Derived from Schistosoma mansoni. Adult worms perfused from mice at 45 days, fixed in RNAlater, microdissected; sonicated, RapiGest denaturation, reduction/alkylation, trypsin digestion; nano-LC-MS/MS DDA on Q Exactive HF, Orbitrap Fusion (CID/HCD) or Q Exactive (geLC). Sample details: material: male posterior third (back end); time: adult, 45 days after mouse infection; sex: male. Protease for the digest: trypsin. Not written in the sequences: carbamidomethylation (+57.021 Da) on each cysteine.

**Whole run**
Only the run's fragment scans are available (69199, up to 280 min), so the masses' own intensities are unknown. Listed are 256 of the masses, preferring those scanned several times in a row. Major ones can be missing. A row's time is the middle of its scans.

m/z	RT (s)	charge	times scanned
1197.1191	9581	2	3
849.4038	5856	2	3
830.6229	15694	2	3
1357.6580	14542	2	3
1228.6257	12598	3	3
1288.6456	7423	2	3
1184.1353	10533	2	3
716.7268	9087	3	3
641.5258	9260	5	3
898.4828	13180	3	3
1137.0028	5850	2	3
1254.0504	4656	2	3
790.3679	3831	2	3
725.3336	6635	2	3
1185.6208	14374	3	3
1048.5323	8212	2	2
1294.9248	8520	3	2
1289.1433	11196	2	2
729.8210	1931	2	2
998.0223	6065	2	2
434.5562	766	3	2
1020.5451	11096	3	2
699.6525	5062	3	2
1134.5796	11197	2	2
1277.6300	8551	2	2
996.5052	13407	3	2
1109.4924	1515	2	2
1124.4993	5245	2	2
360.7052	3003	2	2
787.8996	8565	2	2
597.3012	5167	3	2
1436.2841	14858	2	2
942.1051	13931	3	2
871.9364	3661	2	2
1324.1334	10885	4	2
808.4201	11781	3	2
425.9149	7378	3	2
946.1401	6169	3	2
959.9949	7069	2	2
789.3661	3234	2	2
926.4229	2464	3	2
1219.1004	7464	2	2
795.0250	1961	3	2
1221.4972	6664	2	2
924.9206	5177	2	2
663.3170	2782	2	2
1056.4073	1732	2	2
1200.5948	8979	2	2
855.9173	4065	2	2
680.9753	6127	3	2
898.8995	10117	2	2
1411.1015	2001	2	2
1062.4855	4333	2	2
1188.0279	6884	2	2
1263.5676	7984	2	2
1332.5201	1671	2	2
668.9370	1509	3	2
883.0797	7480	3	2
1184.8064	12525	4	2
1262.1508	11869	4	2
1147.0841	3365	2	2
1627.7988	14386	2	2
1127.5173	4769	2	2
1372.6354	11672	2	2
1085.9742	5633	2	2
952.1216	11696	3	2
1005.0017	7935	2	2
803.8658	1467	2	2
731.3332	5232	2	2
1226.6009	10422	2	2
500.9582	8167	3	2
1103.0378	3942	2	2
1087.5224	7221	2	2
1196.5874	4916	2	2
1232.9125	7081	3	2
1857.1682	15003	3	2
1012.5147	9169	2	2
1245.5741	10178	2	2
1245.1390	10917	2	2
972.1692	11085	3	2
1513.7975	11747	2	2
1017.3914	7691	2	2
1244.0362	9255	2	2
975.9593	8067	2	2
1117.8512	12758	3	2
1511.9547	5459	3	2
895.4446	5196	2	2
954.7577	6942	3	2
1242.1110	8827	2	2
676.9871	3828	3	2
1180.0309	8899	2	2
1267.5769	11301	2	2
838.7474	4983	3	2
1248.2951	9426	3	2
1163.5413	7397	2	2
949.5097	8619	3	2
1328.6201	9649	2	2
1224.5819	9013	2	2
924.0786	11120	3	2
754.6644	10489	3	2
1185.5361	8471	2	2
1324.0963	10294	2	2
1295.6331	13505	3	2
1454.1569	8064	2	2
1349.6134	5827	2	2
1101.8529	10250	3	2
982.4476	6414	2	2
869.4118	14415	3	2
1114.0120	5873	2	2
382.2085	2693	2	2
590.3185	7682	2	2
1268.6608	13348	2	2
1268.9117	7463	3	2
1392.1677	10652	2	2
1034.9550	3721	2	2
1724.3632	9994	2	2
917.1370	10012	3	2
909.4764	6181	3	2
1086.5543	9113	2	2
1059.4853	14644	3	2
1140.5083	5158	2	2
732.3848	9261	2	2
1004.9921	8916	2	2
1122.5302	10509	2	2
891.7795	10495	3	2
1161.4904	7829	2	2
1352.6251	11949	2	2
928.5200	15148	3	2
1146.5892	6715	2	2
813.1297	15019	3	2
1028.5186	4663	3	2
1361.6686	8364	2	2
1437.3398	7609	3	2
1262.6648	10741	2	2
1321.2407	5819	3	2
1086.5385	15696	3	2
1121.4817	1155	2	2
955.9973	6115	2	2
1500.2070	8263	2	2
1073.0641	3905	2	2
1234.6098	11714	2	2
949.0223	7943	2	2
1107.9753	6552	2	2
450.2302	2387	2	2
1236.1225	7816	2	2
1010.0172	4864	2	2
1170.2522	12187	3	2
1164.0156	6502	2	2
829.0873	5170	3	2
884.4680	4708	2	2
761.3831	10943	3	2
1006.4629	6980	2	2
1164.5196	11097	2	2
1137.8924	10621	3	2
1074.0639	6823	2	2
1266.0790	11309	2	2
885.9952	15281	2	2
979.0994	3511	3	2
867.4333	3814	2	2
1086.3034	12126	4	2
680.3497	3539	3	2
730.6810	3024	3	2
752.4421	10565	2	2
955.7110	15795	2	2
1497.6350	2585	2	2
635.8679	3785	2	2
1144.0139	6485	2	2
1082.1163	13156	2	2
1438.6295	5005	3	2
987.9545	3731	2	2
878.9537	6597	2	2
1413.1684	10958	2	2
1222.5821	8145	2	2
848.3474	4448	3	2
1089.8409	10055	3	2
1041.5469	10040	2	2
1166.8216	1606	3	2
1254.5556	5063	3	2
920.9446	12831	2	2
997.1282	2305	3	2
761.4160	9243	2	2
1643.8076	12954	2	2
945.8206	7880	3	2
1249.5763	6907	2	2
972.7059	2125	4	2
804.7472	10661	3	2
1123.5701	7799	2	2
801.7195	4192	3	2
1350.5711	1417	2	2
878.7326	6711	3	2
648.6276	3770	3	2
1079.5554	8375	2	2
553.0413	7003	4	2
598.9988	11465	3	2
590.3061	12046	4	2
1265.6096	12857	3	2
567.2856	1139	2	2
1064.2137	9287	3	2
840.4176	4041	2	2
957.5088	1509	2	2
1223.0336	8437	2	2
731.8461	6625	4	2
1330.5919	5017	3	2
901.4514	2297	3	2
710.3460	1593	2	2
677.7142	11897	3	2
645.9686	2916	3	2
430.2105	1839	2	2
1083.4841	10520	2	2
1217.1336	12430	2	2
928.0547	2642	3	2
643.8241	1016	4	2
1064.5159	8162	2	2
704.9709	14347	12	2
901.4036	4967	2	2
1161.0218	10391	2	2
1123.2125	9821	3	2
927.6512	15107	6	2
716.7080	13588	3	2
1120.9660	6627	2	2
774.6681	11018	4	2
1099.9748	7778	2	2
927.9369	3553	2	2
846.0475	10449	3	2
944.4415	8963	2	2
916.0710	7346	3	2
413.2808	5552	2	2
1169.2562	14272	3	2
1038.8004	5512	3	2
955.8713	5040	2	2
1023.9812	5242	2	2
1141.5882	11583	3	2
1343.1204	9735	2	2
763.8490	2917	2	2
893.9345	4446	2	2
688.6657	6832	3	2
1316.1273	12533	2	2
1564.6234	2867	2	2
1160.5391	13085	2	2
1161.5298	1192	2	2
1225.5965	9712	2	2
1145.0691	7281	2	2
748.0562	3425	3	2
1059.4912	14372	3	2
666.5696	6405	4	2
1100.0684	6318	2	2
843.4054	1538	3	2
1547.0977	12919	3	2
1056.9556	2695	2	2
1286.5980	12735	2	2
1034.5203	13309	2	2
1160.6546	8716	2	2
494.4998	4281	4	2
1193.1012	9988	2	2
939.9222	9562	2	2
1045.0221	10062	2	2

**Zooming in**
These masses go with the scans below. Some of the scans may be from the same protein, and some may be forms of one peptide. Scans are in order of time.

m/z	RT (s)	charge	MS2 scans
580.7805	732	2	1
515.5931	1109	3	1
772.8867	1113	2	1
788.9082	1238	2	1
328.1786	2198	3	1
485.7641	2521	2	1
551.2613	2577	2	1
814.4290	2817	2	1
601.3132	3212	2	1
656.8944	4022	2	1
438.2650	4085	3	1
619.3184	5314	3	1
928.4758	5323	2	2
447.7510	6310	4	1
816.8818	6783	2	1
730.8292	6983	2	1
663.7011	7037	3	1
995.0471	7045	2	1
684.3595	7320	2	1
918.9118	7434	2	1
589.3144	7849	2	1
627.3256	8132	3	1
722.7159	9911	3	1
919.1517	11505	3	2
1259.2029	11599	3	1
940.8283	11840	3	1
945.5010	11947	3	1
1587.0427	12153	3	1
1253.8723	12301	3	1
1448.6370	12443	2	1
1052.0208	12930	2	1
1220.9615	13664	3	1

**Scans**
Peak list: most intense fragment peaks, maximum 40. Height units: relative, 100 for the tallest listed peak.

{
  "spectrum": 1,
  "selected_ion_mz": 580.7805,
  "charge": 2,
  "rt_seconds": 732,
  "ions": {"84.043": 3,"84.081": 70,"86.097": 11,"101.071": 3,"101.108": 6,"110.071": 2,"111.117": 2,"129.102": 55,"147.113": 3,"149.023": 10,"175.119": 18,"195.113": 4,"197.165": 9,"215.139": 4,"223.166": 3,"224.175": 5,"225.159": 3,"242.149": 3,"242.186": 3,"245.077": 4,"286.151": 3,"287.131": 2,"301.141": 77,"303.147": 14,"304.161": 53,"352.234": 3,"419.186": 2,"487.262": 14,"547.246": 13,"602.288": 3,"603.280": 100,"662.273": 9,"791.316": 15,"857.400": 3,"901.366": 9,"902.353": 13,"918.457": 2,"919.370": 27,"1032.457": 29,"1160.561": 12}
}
Peptide: KLQEDQDER, probability 0.99
Protein: 20 kDa calcium-binding protein (SM20, P15845)
Peak identities:
Imm-K-NH3	84.081
y2	304.161
y8	1032.457
y7	919.370
y1	175.119
y6	791.316
y7-NH3	902.353
y4	547.246
Imm-L/I	86.097
y5	662.273
y7-H2O	901.366
a1	101.108
b2-H2O	224.175
b3-H2O	352.234
b2	242.186
Imm-E-H2O	84.043
b2-NH3	225.159
b7	857.400
Imm-Q	101.071
y2-H2O	286.151
y2-NH3	287.131
y3	419.186

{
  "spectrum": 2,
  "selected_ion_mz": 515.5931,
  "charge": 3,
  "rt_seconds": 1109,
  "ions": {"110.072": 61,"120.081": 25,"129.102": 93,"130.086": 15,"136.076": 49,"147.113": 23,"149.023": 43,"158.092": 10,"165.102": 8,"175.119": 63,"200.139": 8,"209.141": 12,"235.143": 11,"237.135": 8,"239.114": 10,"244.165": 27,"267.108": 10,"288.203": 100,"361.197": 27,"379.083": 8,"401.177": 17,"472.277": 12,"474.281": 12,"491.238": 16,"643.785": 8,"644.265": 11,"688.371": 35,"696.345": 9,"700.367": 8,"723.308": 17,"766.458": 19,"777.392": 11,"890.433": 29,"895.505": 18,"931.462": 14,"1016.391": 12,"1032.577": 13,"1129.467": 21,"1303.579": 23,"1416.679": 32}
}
Compared with scan 1, this peptide measures about 384.21 Da heavier. Recurring here: scan 1's y1. Moved by the same mass: scan 1's y2 to 688.371 (y5 here), y4 to 931.462 (y7 here), y7 to 1303.579 (y10 here), y8 to 1416.679 (y11 here).
Peptide: KLQEDQDERDLR, probability 0.99
Protein: 20 kDa calcium-binding protein (SM20, P15845)
Peak identities:
y2	288.203
y1	175.119
y5	688.371
y11	1416.679
y10	1303.579
internal DER	401.177
y7	931.462
y1-NH3	158.092
y10-NH3²⁺	643.785

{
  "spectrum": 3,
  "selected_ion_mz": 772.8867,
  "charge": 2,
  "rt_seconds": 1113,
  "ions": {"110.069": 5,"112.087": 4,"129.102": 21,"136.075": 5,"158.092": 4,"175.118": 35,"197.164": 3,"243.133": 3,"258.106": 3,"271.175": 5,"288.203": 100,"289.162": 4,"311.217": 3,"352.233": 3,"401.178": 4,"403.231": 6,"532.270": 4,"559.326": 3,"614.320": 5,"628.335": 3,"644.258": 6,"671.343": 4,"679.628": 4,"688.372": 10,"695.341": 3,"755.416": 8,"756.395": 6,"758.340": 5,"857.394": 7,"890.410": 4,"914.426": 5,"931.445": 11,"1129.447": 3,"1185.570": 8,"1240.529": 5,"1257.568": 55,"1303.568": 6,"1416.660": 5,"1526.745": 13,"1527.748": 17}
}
Same neutral mass as scan 2, in a different charge state and at about the same time. The peaks in common include that scan's y1, y2, y5, y7, y10 and y11.
Peptide: KLQEDQDERDLR, probability 0.99
Protein: 20 kDa calcium-binding protein (SM20, P15845)
Peak identities:
y2	288.203
b10	1257.568
y1	175.118
y7	931.445
y5	688.372
b7	857.394
y3	403.231
y10	1303.568
b5	614.320
b10-NH3	1240.529
y7-NH3	914.426
y2-NH3	271.175
y11	1416.660
y1-NH3	158.092
Imm-R-NH3	112.087
y5-NH3	671.343
internal DER	401.178
y4	559.326
internal QE	258.106
b3-H2O	352.233

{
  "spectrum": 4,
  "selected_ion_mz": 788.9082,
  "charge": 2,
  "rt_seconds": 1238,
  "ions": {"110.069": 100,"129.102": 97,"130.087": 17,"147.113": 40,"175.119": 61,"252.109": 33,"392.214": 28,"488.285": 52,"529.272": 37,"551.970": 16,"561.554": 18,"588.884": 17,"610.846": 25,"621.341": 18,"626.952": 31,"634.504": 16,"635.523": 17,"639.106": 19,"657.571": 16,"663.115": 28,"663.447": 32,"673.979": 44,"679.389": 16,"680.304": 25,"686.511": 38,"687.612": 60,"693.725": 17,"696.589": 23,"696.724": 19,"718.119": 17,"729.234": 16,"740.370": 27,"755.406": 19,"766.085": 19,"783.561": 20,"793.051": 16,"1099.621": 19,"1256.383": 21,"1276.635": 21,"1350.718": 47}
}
Peptide: EPHNTTGLVVHASSK, probability 0.90
Protein: Large ribosomal subunit protein uL18m (A0A3Q0KU59)
Peak identities:
Imm-H	110.069
y1-H2O	129.102
y13	1350.718
y1	147.113
y5	529.272
y4	392.214
b6	680.304
y11	1099.621
y1-NH3	130.087

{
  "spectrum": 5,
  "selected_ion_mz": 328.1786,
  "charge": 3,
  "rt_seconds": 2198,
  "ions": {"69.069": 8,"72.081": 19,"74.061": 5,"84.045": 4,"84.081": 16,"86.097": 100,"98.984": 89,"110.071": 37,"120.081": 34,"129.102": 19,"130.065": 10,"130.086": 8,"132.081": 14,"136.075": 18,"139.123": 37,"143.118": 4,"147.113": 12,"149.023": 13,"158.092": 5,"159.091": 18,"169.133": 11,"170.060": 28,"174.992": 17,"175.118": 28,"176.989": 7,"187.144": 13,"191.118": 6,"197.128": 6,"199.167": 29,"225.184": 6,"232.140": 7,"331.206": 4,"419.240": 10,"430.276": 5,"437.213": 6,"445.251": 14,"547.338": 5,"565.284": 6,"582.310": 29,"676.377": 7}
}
Peptide: WTIHNVGR, probability 0.99
Protein: Putative cationic amino acid transporter (A0A3Q0KTI9)
Peak identities:
Imm-L/I	86.097
Imm-H	110.071
y5	582.310
y1	175.118
Imm-V	72.081
Imm-W	159.091
y4	445.251
y2	232.140
y5-NH3	565.284
y1-NH3	158.092
Imm-T	74.061
y3	331.206

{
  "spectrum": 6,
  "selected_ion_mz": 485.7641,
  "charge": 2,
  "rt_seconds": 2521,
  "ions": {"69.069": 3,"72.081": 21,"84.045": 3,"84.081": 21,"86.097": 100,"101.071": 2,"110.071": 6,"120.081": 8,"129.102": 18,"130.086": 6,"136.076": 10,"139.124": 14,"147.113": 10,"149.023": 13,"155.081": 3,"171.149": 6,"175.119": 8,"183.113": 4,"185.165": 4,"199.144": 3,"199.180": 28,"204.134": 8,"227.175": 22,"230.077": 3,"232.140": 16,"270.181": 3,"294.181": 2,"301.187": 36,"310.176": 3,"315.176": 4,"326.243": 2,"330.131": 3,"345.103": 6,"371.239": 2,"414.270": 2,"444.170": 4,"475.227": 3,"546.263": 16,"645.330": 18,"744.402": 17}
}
Peptide: INDDVIPGK, probability 0.99
Protein: DUF3421 domain-containing protein (G4V6M3)
Peak identities:
Imm-L/I	86.097
y3	301.187
Imm-V	72.081
Imm-K-NH3	84.081
y1-H2O	129.102
y1	147.113
y2	204.134
internal NDD	345.103
y1-NH3	130.086
internal NDDV	444.170
internal DDV	330.131
y4	414.270
Probably co-isolated: LLVVAQDGR (2+), giving y1 175.119, b2 227.175, y2 232.140, b3 326.243, y4 475.227, y5 546.263, y6 645.330, y7 744.402

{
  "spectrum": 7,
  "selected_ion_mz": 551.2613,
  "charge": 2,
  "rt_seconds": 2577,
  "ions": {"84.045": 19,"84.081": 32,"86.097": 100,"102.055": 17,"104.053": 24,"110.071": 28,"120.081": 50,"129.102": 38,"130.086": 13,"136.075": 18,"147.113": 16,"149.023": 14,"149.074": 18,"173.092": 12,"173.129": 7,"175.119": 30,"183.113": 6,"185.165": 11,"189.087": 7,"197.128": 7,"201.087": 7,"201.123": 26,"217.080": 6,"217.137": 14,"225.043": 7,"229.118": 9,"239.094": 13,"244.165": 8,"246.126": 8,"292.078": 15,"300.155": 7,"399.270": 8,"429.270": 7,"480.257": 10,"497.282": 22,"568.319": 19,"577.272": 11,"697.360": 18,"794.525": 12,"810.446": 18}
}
Peptide: MCIEAPPQR, probability 0.99
Protein: Actin-related protein 2 (A0A3Q0KJS3)
Peak identities:
Imm-L/I	86.097
y1	175.119
Imm-M	104.053
y4	497.282
y5	568.319
Imm-E-H2O	84.045
y7	810.446
y6	697.360
Imm-E	102.055
b2	292.078
y4-NH3	480.257

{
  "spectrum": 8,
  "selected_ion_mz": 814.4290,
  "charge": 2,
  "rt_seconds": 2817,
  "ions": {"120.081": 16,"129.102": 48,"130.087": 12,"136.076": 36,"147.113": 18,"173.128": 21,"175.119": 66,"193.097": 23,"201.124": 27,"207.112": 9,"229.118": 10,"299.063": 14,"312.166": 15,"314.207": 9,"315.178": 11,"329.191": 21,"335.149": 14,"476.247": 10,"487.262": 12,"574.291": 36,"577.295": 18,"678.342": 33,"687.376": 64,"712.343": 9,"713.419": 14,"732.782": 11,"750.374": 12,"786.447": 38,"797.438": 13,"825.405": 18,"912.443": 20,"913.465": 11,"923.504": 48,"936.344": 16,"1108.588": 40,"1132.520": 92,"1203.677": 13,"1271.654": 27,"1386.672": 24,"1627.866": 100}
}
Peptide: KLDYGQHVISGTPGR, probability 0.99
Protein: RNA helicase (G4VEF4)
Peak identities:
y1	175.119
y7	687.376
y9	923.504
y11	1108.588
y8	786.447
y6	574.291
Imm-Y	136.076
internal IS	201.124
y12	1271.654
y13	1386.672
y3	329.191
internal IS-CO	173.128
b5	577.295
y3-NH3	312.166
y14²⁺	750.374
y5	487.262
internal LD	229.118

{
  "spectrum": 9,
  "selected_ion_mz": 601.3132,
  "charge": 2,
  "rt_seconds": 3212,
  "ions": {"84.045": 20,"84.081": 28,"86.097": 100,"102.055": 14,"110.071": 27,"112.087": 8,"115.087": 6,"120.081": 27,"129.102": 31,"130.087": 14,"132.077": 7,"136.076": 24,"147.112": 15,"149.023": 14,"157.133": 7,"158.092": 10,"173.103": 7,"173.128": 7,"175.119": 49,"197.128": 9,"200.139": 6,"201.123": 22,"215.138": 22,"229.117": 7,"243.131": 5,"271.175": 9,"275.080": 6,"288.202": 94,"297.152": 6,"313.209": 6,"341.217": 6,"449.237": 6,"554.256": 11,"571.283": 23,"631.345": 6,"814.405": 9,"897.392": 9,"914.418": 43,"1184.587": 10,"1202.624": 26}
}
Peptide: RGEIDVEDLR, probability 0.90
Protein: 20 kDa calcium-binding protein (SM20, P15845)
Peak identities:
Imm-L/I	86.097
y2	288.202
y1	175.119
b8	914.418
b5	571.283
internal EI-CO	215.138
internal ID-CO	201.123
Imm-E-H2O	84.045
Imm-E	102.055
b5-NH3	554.256
y1-NH3	158.092
b8-NH3	897.392
y2-NH3	271.175
Imm-R-NH3	112.087
internal ID	229.117
y5	631.345
internal EI	243.131

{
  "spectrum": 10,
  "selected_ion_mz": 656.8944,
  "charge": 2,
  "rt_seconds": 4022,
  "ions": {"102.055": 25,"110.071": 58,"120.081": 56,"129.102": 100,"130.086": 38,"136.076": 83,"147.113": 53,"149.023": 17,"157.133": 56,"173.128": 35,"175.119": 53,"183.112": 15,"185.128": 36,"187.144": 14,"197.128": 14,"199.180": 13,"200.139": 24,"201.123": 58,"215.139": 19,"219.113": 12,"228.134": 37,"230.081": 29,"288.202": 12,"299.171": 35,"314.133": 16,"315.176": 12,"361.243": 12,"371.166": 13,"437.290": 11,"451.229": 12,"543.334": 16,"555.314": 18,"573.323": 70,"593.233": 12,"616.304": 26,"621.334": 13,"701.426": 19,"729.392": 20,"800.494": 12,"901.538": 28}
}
Peptide: ALNLTVKPDTLK, probability 0.99
Protein: 20 kDa calcium-binding protein (SM20, P15845)
Peak identities:
y1-H2O	129.102
y5	573.323
a2	157.133
y1	147.113
y1-NH3	130.086
b2	185.128
b3	299.171
y8	901.538
y6	701.426
y5-H2O	555.314
internal PDT	314.133
y7	800.494
y3	361.243

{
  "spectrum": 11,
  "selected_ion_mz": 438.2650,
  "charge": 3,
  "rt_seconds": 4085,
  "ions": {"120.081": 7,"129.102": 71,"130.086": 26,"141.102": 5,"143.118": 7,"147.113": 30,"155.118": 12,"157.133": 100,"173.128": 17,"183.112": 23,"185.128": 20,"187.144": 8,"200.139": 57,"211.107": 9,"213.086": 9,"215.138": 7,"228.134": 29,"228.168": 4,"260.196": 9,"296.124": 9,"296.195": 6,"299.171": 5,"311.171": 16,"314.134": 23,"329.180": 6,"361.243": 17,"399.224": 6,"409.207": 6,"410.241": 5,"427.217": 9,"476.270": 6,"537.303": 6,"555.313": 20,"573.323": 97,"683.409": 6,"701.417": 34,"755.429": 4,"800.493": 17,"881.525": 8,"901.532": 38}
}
The same neutral mass as scan 10, at another charge. The peaks in common include that scan's b2, b3, y1, y3, y5, y6, y7 and y8.
Peptide: ALNLTVKPDTLK, probability 0.99
Protein: 20 kDa calcium-binding protein (SM20, P15845)
Peak identities:
a2	157.133
y5	573.323
y1-H2O	129.102
internal LN-CO	200.139
y8	901.532
y6	701.417
y1	147.113
internal LN	228.134
y1-NH3	130.086
internal PDT	314.134
b2	185.128
y5-H2O	555.313
y3	361.243
y7	800.493
internal NLT-H2O	311.171
internal PDTL	427.217
internal PDT-H2O	296.124
internal PD	213.086
y2	260.196
internal LT-CO	187.144
internal LT	215.138
y4	476.270
internal NLT	329.180
y6-H2O	683.409
b3	299.171
internal VK	228.168

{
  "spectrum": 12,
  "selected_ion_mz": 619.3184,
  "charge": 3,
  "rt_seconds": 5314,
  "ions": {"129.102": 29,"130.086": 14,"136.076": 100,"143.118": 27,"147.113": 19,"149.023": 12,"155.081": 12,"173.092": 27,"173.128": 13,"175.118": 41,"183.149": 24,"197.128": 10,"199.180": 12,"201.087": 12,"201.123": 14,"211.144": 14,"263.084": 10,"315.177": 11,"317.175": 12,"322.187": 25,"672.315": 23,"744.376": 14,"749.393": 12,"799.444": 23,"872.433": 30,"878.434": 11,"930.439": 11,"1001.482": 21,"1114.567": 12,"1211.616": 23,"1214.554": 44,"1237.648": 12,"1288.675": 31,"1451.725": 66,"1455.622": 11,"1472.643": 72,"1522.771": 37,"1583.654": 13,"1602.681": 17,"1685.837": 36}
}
Peptide: GIYAYGFERPSAIQQR, probability 0.70
Protein: RNA helicase (G4VEF4), if the peptide is right
Peak identities:
Imm-Y	136.076
y12	1451.725
y1	175.118
y13	1522.771
y14	1685.837
y11	1288.675
a2	143.118
y7	799.444

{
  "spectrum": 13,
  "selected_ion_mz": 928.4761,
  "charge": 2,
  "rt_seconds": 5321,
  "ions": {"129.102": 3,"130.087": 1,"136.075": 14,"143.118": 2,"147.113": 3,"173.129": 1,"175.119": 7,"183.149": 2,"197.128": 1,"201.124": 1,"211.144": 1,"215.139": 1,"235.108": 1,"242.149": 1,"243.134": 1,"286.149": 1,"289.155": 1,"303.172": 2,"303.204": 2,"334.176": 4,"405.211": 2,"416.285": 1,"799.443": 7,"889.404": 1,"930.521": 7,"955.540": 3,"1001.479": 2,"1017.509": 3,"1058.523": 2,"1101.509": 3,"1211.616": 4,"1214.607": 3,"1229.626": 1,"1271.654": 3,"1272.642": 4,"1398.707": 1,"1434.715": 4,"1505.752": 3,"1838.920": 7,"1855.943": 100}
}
Peptide: GIYAYGFERPSAIQQR, probability 0.90
Protein: RNA helicase (G4VEF4)
Peak identities:
prec	1855.943
Imm-Y	136.075
y7	799.443
y1	175.119
b3	334.176
y12-NH3	1434.715
y8	955.540
y13-NH3	1505.752
y10-NH3	1214.607
y11-NH3	1271.654
a2	143.118
b4	405.211
y2	303.172
y2-NH3	286.149

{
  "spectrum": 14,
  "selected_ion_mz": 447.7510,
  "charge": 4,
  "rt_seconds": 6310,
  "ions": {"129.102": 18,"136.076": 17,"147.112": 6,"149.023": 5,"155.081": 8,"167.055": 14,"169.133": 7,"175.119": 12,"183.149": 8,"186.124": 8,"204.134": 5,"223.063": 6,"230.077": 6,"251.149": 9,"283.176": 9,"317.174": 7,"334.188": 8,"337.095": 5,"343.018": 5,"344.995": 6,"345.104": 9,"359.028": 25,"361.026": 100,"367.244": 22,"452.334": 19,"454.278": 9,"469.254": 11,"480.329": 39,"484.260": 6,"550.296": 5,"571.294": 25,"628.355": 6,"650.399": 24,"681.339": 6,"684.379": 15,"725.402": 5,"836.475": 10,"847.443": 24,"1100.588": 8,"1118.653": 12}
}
Relative to scan 6, this peptide measures about 817.46 Da heavier. Recurring here: scan 6's y1 and y2. Moved by the same mass: that scan's y3 to 1118.653 (y10 here).
Peptide: INDDVIPGKWPVHLGK, probability 0.90
Protein: DUF3421 domain-containing protein (G4V6M3)
Peak identities:
y6	650.399
y1-H2O	129.102
y10	1118.653
y7	836.475
y4	454.278
y2-H2O	186.124
y1	147.112
y2	204.134
Probably co-isolated: RPLIPIGPVYLSATHR (4+), giving y1 175.119, b3 367.244, b4 480.329, y4 484.260, y5 571.294, y6 684.379, y7 847.443, y10 1100.588

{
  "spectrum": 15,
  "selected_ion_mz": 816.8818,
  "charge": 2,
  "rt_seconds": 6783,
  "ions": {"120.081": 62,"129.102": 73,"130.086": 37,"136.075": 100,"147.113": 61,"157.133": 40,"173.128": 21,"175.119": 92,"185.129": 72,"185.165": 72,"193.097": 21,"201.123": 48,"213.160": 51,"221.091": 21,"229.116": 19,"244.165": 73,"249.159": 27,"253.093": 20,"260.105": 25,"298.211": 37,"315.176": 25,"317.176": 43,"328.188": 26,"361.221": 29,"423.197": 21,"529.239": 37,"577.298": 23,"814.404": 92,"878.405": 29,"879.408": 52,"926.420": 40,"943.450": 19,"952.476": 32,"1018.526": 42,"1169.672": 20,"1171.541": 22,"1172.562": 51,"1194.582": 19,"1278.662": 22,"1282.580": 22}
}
Peptide: GYAFNQTADFETIR, probability 0.90
Protein: Actin-related protein 2 (A0A3Q0KJS3)
Peak identities:
Imm-Y	136.075
y1	175.119
Imm-F	120.081
y8	952.476
b2	221.091
a2	193.097
y10	1194.582

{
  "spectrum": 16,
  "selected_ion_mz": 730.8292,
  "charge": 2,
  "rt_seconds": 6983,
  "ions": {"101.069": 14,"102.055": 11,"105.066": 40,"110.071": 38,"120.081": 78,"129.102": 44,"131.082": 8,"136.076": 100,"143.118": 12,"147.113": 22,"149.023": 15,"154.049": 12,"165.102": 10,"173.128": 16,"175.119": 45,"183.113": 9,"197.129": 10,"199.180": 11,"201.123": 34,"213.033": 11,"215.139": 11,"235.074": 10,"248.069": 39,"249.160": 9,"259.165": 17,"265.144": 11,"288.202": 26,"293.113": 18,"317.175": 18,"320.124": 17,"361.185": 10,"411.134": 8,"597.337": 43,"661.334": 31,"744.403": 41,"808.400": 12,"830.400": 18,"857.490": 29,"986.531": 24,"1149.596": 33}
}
Peptide: SCYELFPM[+15.9949]ELR, probability 0.99
Protein: LIM domain-containing protein (A0A3Q0KRT5)
Peak identities:
Imm-Y	136.076
Imm-F	120.081
y1	175.119
y5-CH4SO	597.337
y6-CH4SO	744.403
b2	248.069
y9-CH4SO	1149.596
y5	661.334
y7-CH4SO	857.490
y2	288.202
y8-CH4SO	986.531
y6	808.400
Imm-E	102.055
b3	411.134

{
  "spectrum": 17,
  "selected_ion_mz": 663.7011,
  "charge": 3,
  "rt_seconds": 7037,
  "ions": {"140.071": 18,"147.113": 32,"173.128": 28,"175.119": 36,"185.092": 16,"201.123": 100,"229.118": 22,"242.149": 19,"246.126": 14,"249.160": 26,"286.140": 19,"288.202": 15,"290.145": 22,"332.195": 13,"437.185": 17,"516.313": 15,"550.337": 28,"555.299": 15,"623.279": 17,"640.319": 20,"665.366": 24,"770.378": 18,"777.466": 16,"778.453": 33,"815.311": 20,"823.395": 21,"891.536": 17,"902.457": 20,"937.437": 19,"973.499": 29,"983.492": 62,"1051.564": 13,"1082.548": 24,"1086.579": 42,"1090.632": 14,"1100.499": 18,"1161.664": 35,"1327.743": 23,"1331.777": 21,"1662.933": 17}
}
Peptide: QTPPPHAVAAELNIYVIR, probability 0.90
Protein: DUF3421 domain-containing protein (G4V6M3)
Peak identities:
y1	175.119
y10	1161.664
y4	550.337
b11-NH3	1082.548
y12	1331.777
b6-H2O	640.319
internal AVA	242.149
y15	1662.933
y6	777.466
y2	288.202
y9	1090.632

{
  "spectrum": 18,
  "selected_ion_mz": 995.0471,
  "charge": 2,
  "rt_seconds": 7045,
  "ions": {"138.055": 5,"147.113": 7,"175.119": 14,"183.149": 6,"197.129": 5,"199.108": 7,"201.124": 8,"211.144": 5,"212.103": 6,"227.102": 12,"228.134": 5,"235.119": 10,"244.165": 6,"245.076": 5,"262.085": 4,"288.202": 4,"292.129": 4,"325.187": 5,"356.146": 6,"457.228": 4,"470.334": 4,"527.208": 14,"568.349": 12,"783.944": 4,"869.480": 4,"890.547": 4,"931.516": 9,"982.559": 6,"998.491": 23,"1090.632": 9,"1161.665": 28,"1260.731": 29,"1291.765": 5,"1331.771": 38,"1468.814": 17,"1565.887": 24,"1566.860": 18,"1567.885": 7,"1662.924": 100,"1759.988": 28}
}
Same neutral mass as scan 17, at another charge and at about the same time. Recurring here: that scan's y1, y2, y9, y10, y12 and y15.
Peptide: QTPPPHAVAAELNIYVIR, probability 0.99
Protein: DUF3421 domain-containing protein (G4V6M3)
Peak identities:
y15	1662.924
y12	1331.771
y11	1260.731
y16	1759.988
y10	1161.665
y14	1565.887
y13	1468.814
y1	175.119
internal PH	235.119
y9	1090.632
internal TP	199.108
b2-H2O	212.103
internal LN	228.134
y2	288.202
y7	890.547

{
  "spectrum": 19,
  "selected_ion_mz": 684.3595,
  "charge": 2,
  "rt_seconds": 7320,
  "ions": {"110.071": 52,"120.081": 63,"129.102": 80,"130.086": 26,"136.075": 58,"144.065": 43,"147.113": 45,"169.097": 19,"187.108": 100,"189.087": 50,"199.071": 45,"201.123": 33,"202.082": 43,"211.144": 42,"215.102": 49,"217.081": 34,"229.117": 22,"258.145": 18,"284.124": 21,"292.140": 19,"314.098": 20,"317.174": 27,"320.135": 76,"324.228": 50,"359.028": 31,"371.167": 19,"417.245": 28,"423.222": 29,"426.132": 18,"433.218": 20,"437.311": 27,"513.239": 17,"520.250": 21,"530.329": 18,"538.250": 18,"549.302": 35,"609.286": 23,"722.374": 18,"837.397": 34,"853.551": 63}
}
Peptide: [-17.0265]-QAHLSWLPAYAK, probability 0.90
Protein: DUF3421 domain-containing protein (G4V6M3)
Peak identities:
y1-H2O	129.102
b3	320.135
Imm-Y	136.075
Imm-H	110.071
y1	147.113
y5	549.302
y2-NH3	201.123
y1-NH3	130.086
b5	520.250
b4	433.218
a3	292.140
Probably co-isolated: DTDSLDLADFEK (2+), giving b2 217.081, y3 423.222, y4 538.250, y5 609.286, y6 722.374, y7 837.397

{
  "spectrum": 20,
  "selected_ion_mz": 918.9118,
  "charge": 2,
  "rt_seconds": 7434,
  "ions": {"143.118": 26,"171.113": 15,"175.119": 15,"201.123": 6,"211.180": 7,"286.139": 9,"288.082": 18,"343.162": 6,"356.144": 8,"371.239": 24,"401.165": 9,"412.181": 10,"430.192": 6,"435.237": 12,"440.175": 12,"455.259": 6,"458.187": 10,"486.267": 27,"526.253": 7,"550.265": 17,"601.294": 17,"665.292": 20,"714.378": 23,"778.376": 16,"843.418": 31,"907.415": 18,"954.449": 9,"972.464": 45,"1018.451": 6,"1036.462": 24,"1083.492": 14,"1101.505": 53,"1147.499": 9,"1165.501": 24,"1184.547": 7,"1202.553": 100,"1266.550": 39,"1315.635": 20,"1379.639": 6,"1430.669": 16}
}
Peptide: GLGDDLTEEEIDDM[+15.9949]IR, probability 0.99
Protein: 20 kDa calcium-binding protein (SM20, P15845)
Peak identities:
y10-CH4SO	1202.553
y9-CH4SO	1101.505
y8-CH4SO	972.464
y10	1266.550
y7-CH4SO	843.418
y4-CH4SO	486.267
a2	143.118
y9	1165.501
y3-CH4SO	371.239
y8	1036.462
y6-CH4SO	714.378
y11-CH4SO	1315.635
y5	665.292
internal GDD	288.082
y7	907.415
y4	550.265
y5-CH4SO	601.294
y6	778.376
y12-CH4SO	1430.669
y1	175.119
b2	171.113
b5-H2O	440.175
y3	435.237
b5	458.187
internal LGD	286.139
internal LGDD	401.165
y9-H2O	1147.499
y11	1379.639
y8-H2O	1018.451
a5	430.192
b4	343.162

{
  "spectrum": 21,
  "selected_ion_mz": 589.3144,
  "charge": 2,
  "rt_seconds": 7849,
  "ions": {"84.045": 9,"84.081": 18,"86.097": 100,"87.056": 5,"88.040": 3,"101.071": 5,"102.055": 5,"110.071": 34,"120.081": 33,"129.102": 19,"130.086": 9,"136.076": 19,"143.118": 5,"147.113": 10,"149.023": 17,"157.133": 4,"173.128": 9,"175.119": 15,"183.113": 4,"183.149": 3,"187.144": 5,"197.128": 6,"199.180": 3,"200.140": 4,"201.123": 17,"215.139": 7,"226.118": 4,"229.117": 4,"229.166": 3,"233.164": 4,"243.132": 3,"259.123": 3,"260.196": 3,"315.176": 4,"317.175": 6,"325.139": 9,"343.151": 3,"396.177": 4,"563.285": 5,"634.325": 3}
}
Peptide: ISTTDLGPAFR, probability 0.60
Protein: 20 kDa calcium-binding protein (SM20, P15845), if the peptide is right
Peak identities:
Imm-L/I	86.097
Imm-F	120.081
b2	201.123
y1	175.119
a2	173.128
b2-H2O	183.113
internal GPA	226.118
internal DL	229.117
Imm-D	88.040

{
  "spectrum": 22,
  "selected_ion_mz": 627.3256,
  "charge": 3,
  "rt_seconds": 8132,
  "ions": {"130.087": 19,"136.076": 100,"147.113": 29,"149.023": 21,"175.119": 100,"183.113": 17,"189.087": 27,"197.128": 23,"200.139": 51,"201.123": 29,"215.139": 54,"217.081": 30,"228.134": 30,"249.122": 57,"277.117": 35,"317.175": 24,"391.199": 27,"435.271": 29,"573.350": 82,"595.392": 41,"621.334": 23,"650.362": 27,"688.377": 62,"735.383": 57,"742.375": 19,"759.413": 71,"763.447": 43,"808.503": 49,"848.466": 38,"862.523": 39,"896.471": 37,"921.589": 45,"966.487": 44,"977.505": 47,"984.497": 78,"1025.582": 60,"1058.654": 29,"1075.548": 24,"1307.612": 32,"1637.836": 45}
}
Peptide: ELLDRLEDHADWLVR, probability 0.90
Protein: Surfeit locus protein, putative (A0A3Q0KTC7)
Peak identities:
y1	175.119
y4	573.350
b8	984.497
y6	759.413
y5	688.377
a2	215.139
y13	1637.836
b8-H2O	966.487
y7	896.471
b11	1307.612

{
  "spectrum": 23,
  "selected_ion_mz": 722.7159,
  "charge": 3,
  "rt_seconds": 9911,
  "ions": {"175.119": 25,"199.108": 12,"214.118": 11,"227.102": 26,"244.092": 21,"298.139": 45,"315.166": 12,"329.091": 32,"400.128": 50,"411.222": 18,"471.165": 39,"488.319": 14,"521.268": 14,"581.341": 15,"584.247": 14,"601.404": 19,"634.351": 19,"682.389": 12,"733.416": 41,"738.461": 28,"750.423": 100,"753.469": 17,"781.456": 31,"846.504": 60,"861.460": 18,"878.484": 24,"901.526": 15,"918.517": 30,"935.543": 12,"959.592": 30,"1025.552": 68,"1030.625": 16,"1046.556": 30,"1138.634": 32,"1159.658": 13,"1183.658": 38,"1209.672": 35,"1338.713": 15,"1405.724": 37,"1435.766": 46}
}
Peptide: VGGELFGAPEALFQPHLIDR, probability 0.90
Protein: Actin-related protein 2 (A0A3Q0KJS3)
Peak identities:
y6	750.423
y8	1025.552
y12	1435.766
internal APE	298.139
y10	1209.672
y9	1138.634
y1	175.119
y7	878.484
internal GGE	244.092
internal PEAL	411.222
y7-NH3	861.460
y11	1338.713
b3	214.118

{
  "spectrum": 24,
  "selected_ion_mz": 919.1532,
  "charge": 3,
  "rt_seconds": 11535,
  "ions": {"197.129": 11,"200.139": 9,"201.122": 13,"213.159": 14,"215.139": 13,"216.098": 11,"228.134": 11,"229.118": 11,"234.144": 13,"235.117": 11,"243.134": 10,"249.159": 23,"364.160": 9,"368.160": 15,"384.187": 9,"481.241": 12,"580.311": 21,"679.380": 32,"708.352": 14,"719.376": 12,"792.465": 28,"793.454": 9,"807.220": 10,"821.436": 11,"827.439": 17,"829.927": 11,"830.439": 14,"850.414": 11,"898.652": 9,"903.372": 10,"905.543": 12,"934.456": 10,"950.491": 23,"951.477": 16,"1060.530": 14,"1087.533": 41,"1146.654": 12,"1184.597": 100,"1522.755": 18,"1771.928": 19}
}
Peptide: YLPPGTQVVLLSATMPHEILEMTSK, probability 0.90
Protein: RNA helicase (G4VEF4)
Peak identities:
y10	1184.597
y9	1087.533
y8	950.491
a2	249.159
y6	708.352
y2	234.144
internal PPGTQ	481.241
y7	821.436
internal PGTQ	384.187
internal PHE	364.160

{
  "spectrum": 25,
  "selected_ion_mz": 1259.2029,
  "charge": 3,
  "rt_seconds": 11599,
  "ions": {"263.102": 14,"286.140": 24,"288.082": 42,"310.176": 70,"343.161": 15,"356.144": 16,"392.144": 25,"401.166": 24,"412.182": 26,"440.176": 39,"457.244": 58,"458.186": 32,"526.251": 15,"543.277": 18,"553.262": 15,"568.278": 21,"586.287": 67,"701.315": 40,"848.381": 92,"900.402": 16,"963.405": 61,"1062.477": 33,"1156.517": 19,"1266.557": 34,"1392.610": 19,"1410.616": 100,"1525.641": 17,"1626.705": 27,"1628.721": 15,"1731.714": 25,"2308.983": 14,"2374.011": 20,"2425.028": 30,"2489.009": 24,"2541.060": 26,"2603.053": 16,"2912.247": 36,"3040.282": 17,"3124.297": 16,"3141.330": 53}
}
Against scan 20, this peptide measures about 1938.78 Da heavier. Recurring here: scan 20's b4 and b5. Shifted by that mass: that scan's y3 to 2374.011 (y20 here), y4 to 2489.009 (y21 here).
Peptide: GLGDDLTEEEIDDM[+15.9949]IRDTDTDGSGFVDFDEFYK, probability 0.90
Protein: 20 kDa calcium-binding protein (SM20, P15845)
Peak identities:
y12	1410.616
y6	848.381
y2	310.176
y4	586.287
y7	963.405
y3	457.244
y27-CH4SO	3141.330
internal GDD	288.082
y5	701.315
b5-H2O	440.176
y10	1266.557
y8	1062.477
b5	458.186
y14	1626.705
internal FDE	392.144
y21	2489.009
internal LGDD	401.166
internal LGD	286.140
y4-H2O	568.278
y20	2374.011
y12-H2O	1392.610
y26-CH4SO	3040.282
y13	1525.641
b6-H2O	553.262
b4	343.161
internal DF	263.102

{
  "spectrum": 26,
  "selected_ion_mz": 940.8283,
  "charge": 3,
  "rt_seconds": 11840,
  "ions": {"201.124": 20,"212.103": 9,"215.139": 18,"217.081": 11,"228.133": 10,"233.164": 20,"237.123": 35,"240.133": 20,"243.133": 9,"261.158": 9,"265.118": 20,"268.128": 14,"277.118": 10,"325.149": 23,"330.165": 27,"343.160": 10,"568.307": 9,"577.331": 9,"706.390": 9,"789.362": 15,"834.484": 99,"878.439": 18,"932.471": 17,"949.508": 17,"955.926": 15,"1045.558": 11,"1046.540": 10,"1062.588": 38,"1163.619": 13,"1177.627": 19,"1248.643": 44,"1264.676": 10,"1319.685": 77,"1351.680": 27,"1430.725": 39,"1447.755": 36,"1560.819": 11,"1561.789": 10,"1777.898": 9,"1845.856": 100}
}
Peptide: EGVGISELLFNTIQAADIDTRPGLYK, probability 0.90
Protein: Actin-related protein 2 (A0A3Q0KJS3)
Peak identities:
y7	834.484
y12	1319.685
y11	1248.643
y13-NH3	1430.725
y9	1062.588
y13	1447.755
internal ISE	330.165
b4-H2O	325.149
internal IS	201.124
internal LF-CO	233.164
y10	1177.627
internal TI	215.139
y8	949.508
y8-NH3	932.471
b3-H2O	268.128
b10	1045.558
internal SE	217.081
y14	1560.819
b4	343.160
y5	577.331
internal LF	261.158
internal EL	243.133

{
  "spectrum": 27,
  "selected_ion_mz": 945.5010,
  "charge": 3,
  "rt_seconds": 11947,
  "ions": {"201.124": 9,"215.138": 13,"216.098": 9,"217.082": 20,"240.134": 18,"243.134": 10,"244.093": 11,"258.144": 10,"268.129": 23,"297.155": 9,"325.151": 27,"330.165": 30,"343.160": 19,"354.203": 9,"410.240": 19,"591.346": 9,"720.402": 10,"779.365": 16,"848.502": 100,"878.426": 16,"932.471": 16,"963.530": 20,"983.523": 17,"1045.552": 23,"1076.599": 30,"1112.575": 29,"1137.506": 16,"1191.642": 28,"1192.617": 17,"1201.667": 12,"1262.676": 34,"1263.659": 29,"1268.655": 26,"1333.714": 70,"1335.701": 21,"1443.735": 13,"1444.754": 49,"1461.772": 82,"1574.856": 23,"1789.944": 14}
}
Peptide: unknown

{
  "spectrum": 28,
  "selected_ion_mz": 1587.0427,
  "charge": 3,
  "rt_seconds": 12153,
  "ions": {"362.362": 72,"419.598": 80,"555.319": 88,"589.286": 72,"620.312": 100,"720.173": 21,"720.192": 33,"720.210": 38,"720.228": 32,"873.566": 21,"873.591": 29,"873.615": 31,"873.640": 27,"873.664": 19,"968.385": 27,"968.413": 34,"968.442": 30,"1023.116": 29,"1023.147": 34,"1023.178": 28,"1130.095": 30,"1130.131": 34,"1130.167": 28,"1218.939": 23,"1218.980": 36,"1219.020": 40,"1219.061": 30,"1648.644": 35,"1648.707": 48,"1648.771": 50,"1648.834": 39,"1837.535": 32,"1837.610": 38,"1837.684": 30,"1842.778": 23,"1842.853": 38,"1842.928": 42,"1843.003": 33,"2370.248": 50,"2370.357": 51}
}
Peptide: no confident match

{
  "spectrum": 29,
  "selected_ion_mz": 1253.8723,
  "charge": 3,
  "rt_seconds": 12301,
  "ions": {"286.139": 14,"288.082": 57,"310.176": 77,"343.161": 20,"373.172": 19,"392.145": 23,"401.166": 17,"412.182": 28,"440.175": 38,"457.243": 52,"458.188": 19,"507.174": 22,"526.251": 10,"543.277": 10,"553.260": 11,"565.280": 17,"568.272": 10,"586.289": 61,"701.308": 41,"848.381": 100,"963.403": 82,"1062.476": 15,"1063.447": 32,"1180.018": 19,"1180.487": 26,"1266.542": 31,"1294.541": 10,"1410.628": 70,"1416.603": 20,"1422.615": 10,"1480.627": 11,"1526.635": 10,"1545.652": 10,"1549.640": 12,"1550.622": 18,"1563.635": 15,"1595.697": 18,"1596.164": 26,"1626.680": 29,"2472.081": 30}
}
Relative to scan 25, the neutral mass is about 15.99 Da lighter. Recurring here: scan 25's y3, y4, y5, y6, y7, y8, y12 and y14.
Peptide: GLGDDLTEEEIDDMIRDTDTDGSGFVDFDEFYK, probability 0.90
Protein: 20 kDa calcium-binding protein (SM20, P15845)
Peak identities:
y6	848.381
y7	963.403
y2	310.176
y12	1410.628
y4	586.289
internal GDD	288.082
y3	457.243
y5	701.308
b5-H2O	440.175
y14	1626.680
internal FDE	392.145
internal DFDE	507.174
b4	343.161
b5	458.188
internal LGDD	401.166
y8	1062.476
internal LGD	286.139
b6-H2O	553.260
y4-H2O	568.272
y22²⁺	1294.541

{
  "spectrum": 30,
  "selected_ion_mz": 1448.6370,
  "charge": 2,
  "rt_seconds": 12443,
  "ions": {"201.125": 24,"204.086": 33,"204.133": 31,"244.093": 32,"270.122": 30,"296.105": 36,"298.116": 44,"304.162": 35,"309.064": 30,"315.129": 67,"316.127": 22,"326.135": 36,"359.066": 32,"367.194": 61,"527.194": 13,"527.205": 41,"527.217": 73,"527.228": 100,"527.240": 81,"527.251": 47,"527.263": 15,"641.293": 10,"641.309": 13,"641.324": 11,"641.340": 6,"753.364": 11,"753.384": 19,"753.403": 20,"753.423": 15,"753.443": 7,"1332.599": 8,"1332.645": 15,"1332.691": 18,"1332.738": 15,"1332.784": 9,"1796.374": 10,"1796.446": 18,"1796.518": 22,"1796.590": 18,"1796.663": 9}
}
Peptide: EWADQVDDDATGFIDFNGFLICYGK, probability 0.60
Protein: 20 kDa calcium-binding protein (SM20, P15845), if the peptide is right
Peak identities:
y4	527.228
internal ADQ	315.129
y3	367.194
b2-H2O	298.116
y2	204.133
b2	316.127
y6	753.403

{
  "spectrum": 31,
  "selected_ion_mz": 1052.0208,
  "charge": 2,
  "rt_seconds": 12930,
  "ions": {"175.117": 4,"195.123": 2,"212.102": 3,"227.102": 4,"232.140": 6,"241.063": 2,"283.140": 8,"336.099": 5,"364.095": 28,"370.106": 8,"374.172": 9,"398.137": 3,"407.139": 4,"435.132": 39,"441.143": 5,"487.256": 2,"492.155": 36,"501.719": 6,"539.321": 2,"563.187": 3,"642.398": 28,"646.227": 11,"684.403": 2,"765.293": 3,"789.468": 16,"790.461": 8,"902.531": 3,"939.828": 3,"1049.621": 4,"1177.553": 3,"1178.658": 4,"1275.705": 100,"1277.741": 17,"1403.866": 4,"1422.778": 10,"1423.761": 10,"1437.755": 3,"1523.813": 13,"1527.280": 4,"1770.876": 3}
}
Peptide: CGYAGATFPEFIFPSLIGR, probability 0.99
Protein: Actin-related protein 2 (A0A3Q0KJS3)
Peak identities:
y11	1275.705
y6	642.398
y7	789.468
y13	1523.813
y12	1422.778
internal FPE	374.172
y2	232.140
y1	175.117
y9	1049.621
internal PE	227.102
y10	1178.658
y8	902.531
internal PEFI	487.256

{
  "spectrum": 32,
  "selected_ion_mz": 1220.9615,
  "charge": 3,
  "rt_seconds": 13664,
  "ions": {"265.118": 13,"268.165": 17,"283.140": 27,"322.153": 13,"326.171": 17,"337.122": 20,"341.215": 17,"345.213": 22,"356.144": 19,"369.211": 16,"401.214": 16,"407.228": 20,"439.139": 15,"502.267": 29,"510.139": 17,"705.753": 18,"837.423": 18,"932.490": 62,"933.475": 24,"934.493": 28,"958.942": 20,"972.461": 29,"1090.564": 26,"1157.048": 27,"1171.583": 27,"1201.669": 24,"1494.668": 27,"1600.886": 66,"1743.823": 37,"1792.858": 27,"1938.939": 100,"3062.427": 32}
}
Peptide: none found

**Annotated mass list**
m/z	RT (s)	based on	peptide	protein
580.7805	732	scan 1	KLQEDQDER	SM20
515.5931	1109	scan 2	KLQEDQDERDLR	SM20
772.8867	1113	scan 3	KLQEDQDERDLR	SM20
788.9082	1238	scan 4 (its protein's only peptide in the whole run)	EPHNTTGLVVHASSK	Large ribosomal subunit protein uL18m (A0A3Q0KU59) (rests on one peptide)
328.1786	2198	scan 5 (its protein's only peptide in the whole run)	WTIHNVGR	Putative cationic amino acid transporter (A0A3Q0KTI9) (rests on one peptide)
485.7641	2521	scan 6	INDDVIPGK	DUF3421 domain-containing protein (G4V6M3)
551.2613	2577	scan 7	MCIEAPPQR	Actin-related protein 2 (A0A3Q0KJS3)
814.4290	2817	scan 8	KLDYGQHVISGTPGR	RNA helicase (G4VEF4)
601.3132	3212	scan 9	RGEIDVEDLR	SM20
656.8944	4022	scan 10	ALNLTVKPDTLK	SM20
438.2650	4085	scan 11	ALNLTVKPDTLK	SM20
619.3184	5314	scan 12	GIYAYGFERPSAIQQR (uncertain)	RNA helicase (G4VEF4), if the peptide is right
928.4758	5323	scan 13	GIYAYGFERPSAIQQR	RNA helicase (G4VEF4)
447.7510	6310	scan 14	INDDVIPGKWPVHLGK	DUF3421 domain-containing protein (G4V6M3)
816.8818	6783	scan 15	GYAFNQTADFETIR	Actin-related protein 2 (A0A3Q0KJS3)
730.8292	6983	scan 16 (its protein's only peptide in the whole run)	SCYELFPM[+15.9949]ELR	LIM domain-containing protein (A0A3Q0KRT5) (rests on one peptide)
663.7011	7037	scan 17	QTPPPHAVAAELNIYVIR	DUF3421 domain-containing protein (G4V6M3)
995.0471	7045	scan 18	QTPPPHAVAAELNIYVIR	DUF3421 domain-containing protein (G4V6M3)
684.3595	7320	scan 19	[-17.0265]-QAHLSWLPAYAK	DUF3421 domain-containing protein (G4V6M3)
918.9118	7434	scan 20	GLGDDLTEEEIDDM[+15.9949]IR	SM20
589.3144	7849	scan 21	ISTTDLGPAFR (uncertain)	SM20, if the peptide is right
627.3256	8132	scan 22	ELLDRLEDHADWLVR	Surfeit locus protein, putative (A0A3Q0KTC7)
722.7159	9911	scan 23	VGGELFGAPEALFQPHLIDR	Actin-related protein 2 (A0A3Q0KJS3)
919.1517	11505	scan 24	YLPPGTQVVLLSATMPHEILEMTSK	RNA helicase (G4VEF4)
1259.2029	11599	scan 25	GLGDDLTEEEIDDM[+15.9949]IRDTDTDGSGFVDFDEFYK	SM20
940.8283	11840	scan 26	EGVGISELLFNTIQAADIDTRPGLYK	Actin-related protein 2 (A0A3Q0KJS3)
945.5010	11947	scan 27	not assigned	-
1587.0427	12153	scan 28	not assigned	-
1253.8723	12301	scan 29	GLGDDLTEEEIDDMIRDTDTDGSGFVDFDEFYK	SM20
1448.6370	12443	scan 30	EWADQVDDDATGFIDFNGFLICYGK (uncertain)	SM20, if the peptide is right
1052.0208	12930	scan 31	CGYAGATFPEFIFPSLIGR	Actin-related protein 2 (A0A3Q0KJS3)
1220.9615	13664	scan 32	not assigned	-

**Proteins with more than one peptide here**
- Scans 1, 2, 3, 9, 10, 11, 20, 25 and 29: 6 peptides of 20 kDa calcium-binding protein (SM20, P15845). These scans cover residues 44-55, 81-92, 103-112 and 117-149 of its 154 residues. Scans 21 and 30 may belong here too.
- Scans 6, 14, 17, 18 and 19: 4 peptides of DUF3421 domain-containing protein (G4V6M3). These scans cover residues 9-38 and 41-56 of its 156 residues.
- Scans 7, 15, 23, 26 and 31: 5 peptides of Actin-related protein 2 (A0A3Q0KJS3). These scans cover residues 22-40, 203-216, 256-301 and 344-352 of its 396 residues.
- Scans 8, 13 and 24: 3 peptides of RNA helicase (G4VEF4). These scans cover residues 42-57, 142-156 and 197-221 of its 401 residues. Scan 12 may belong here too.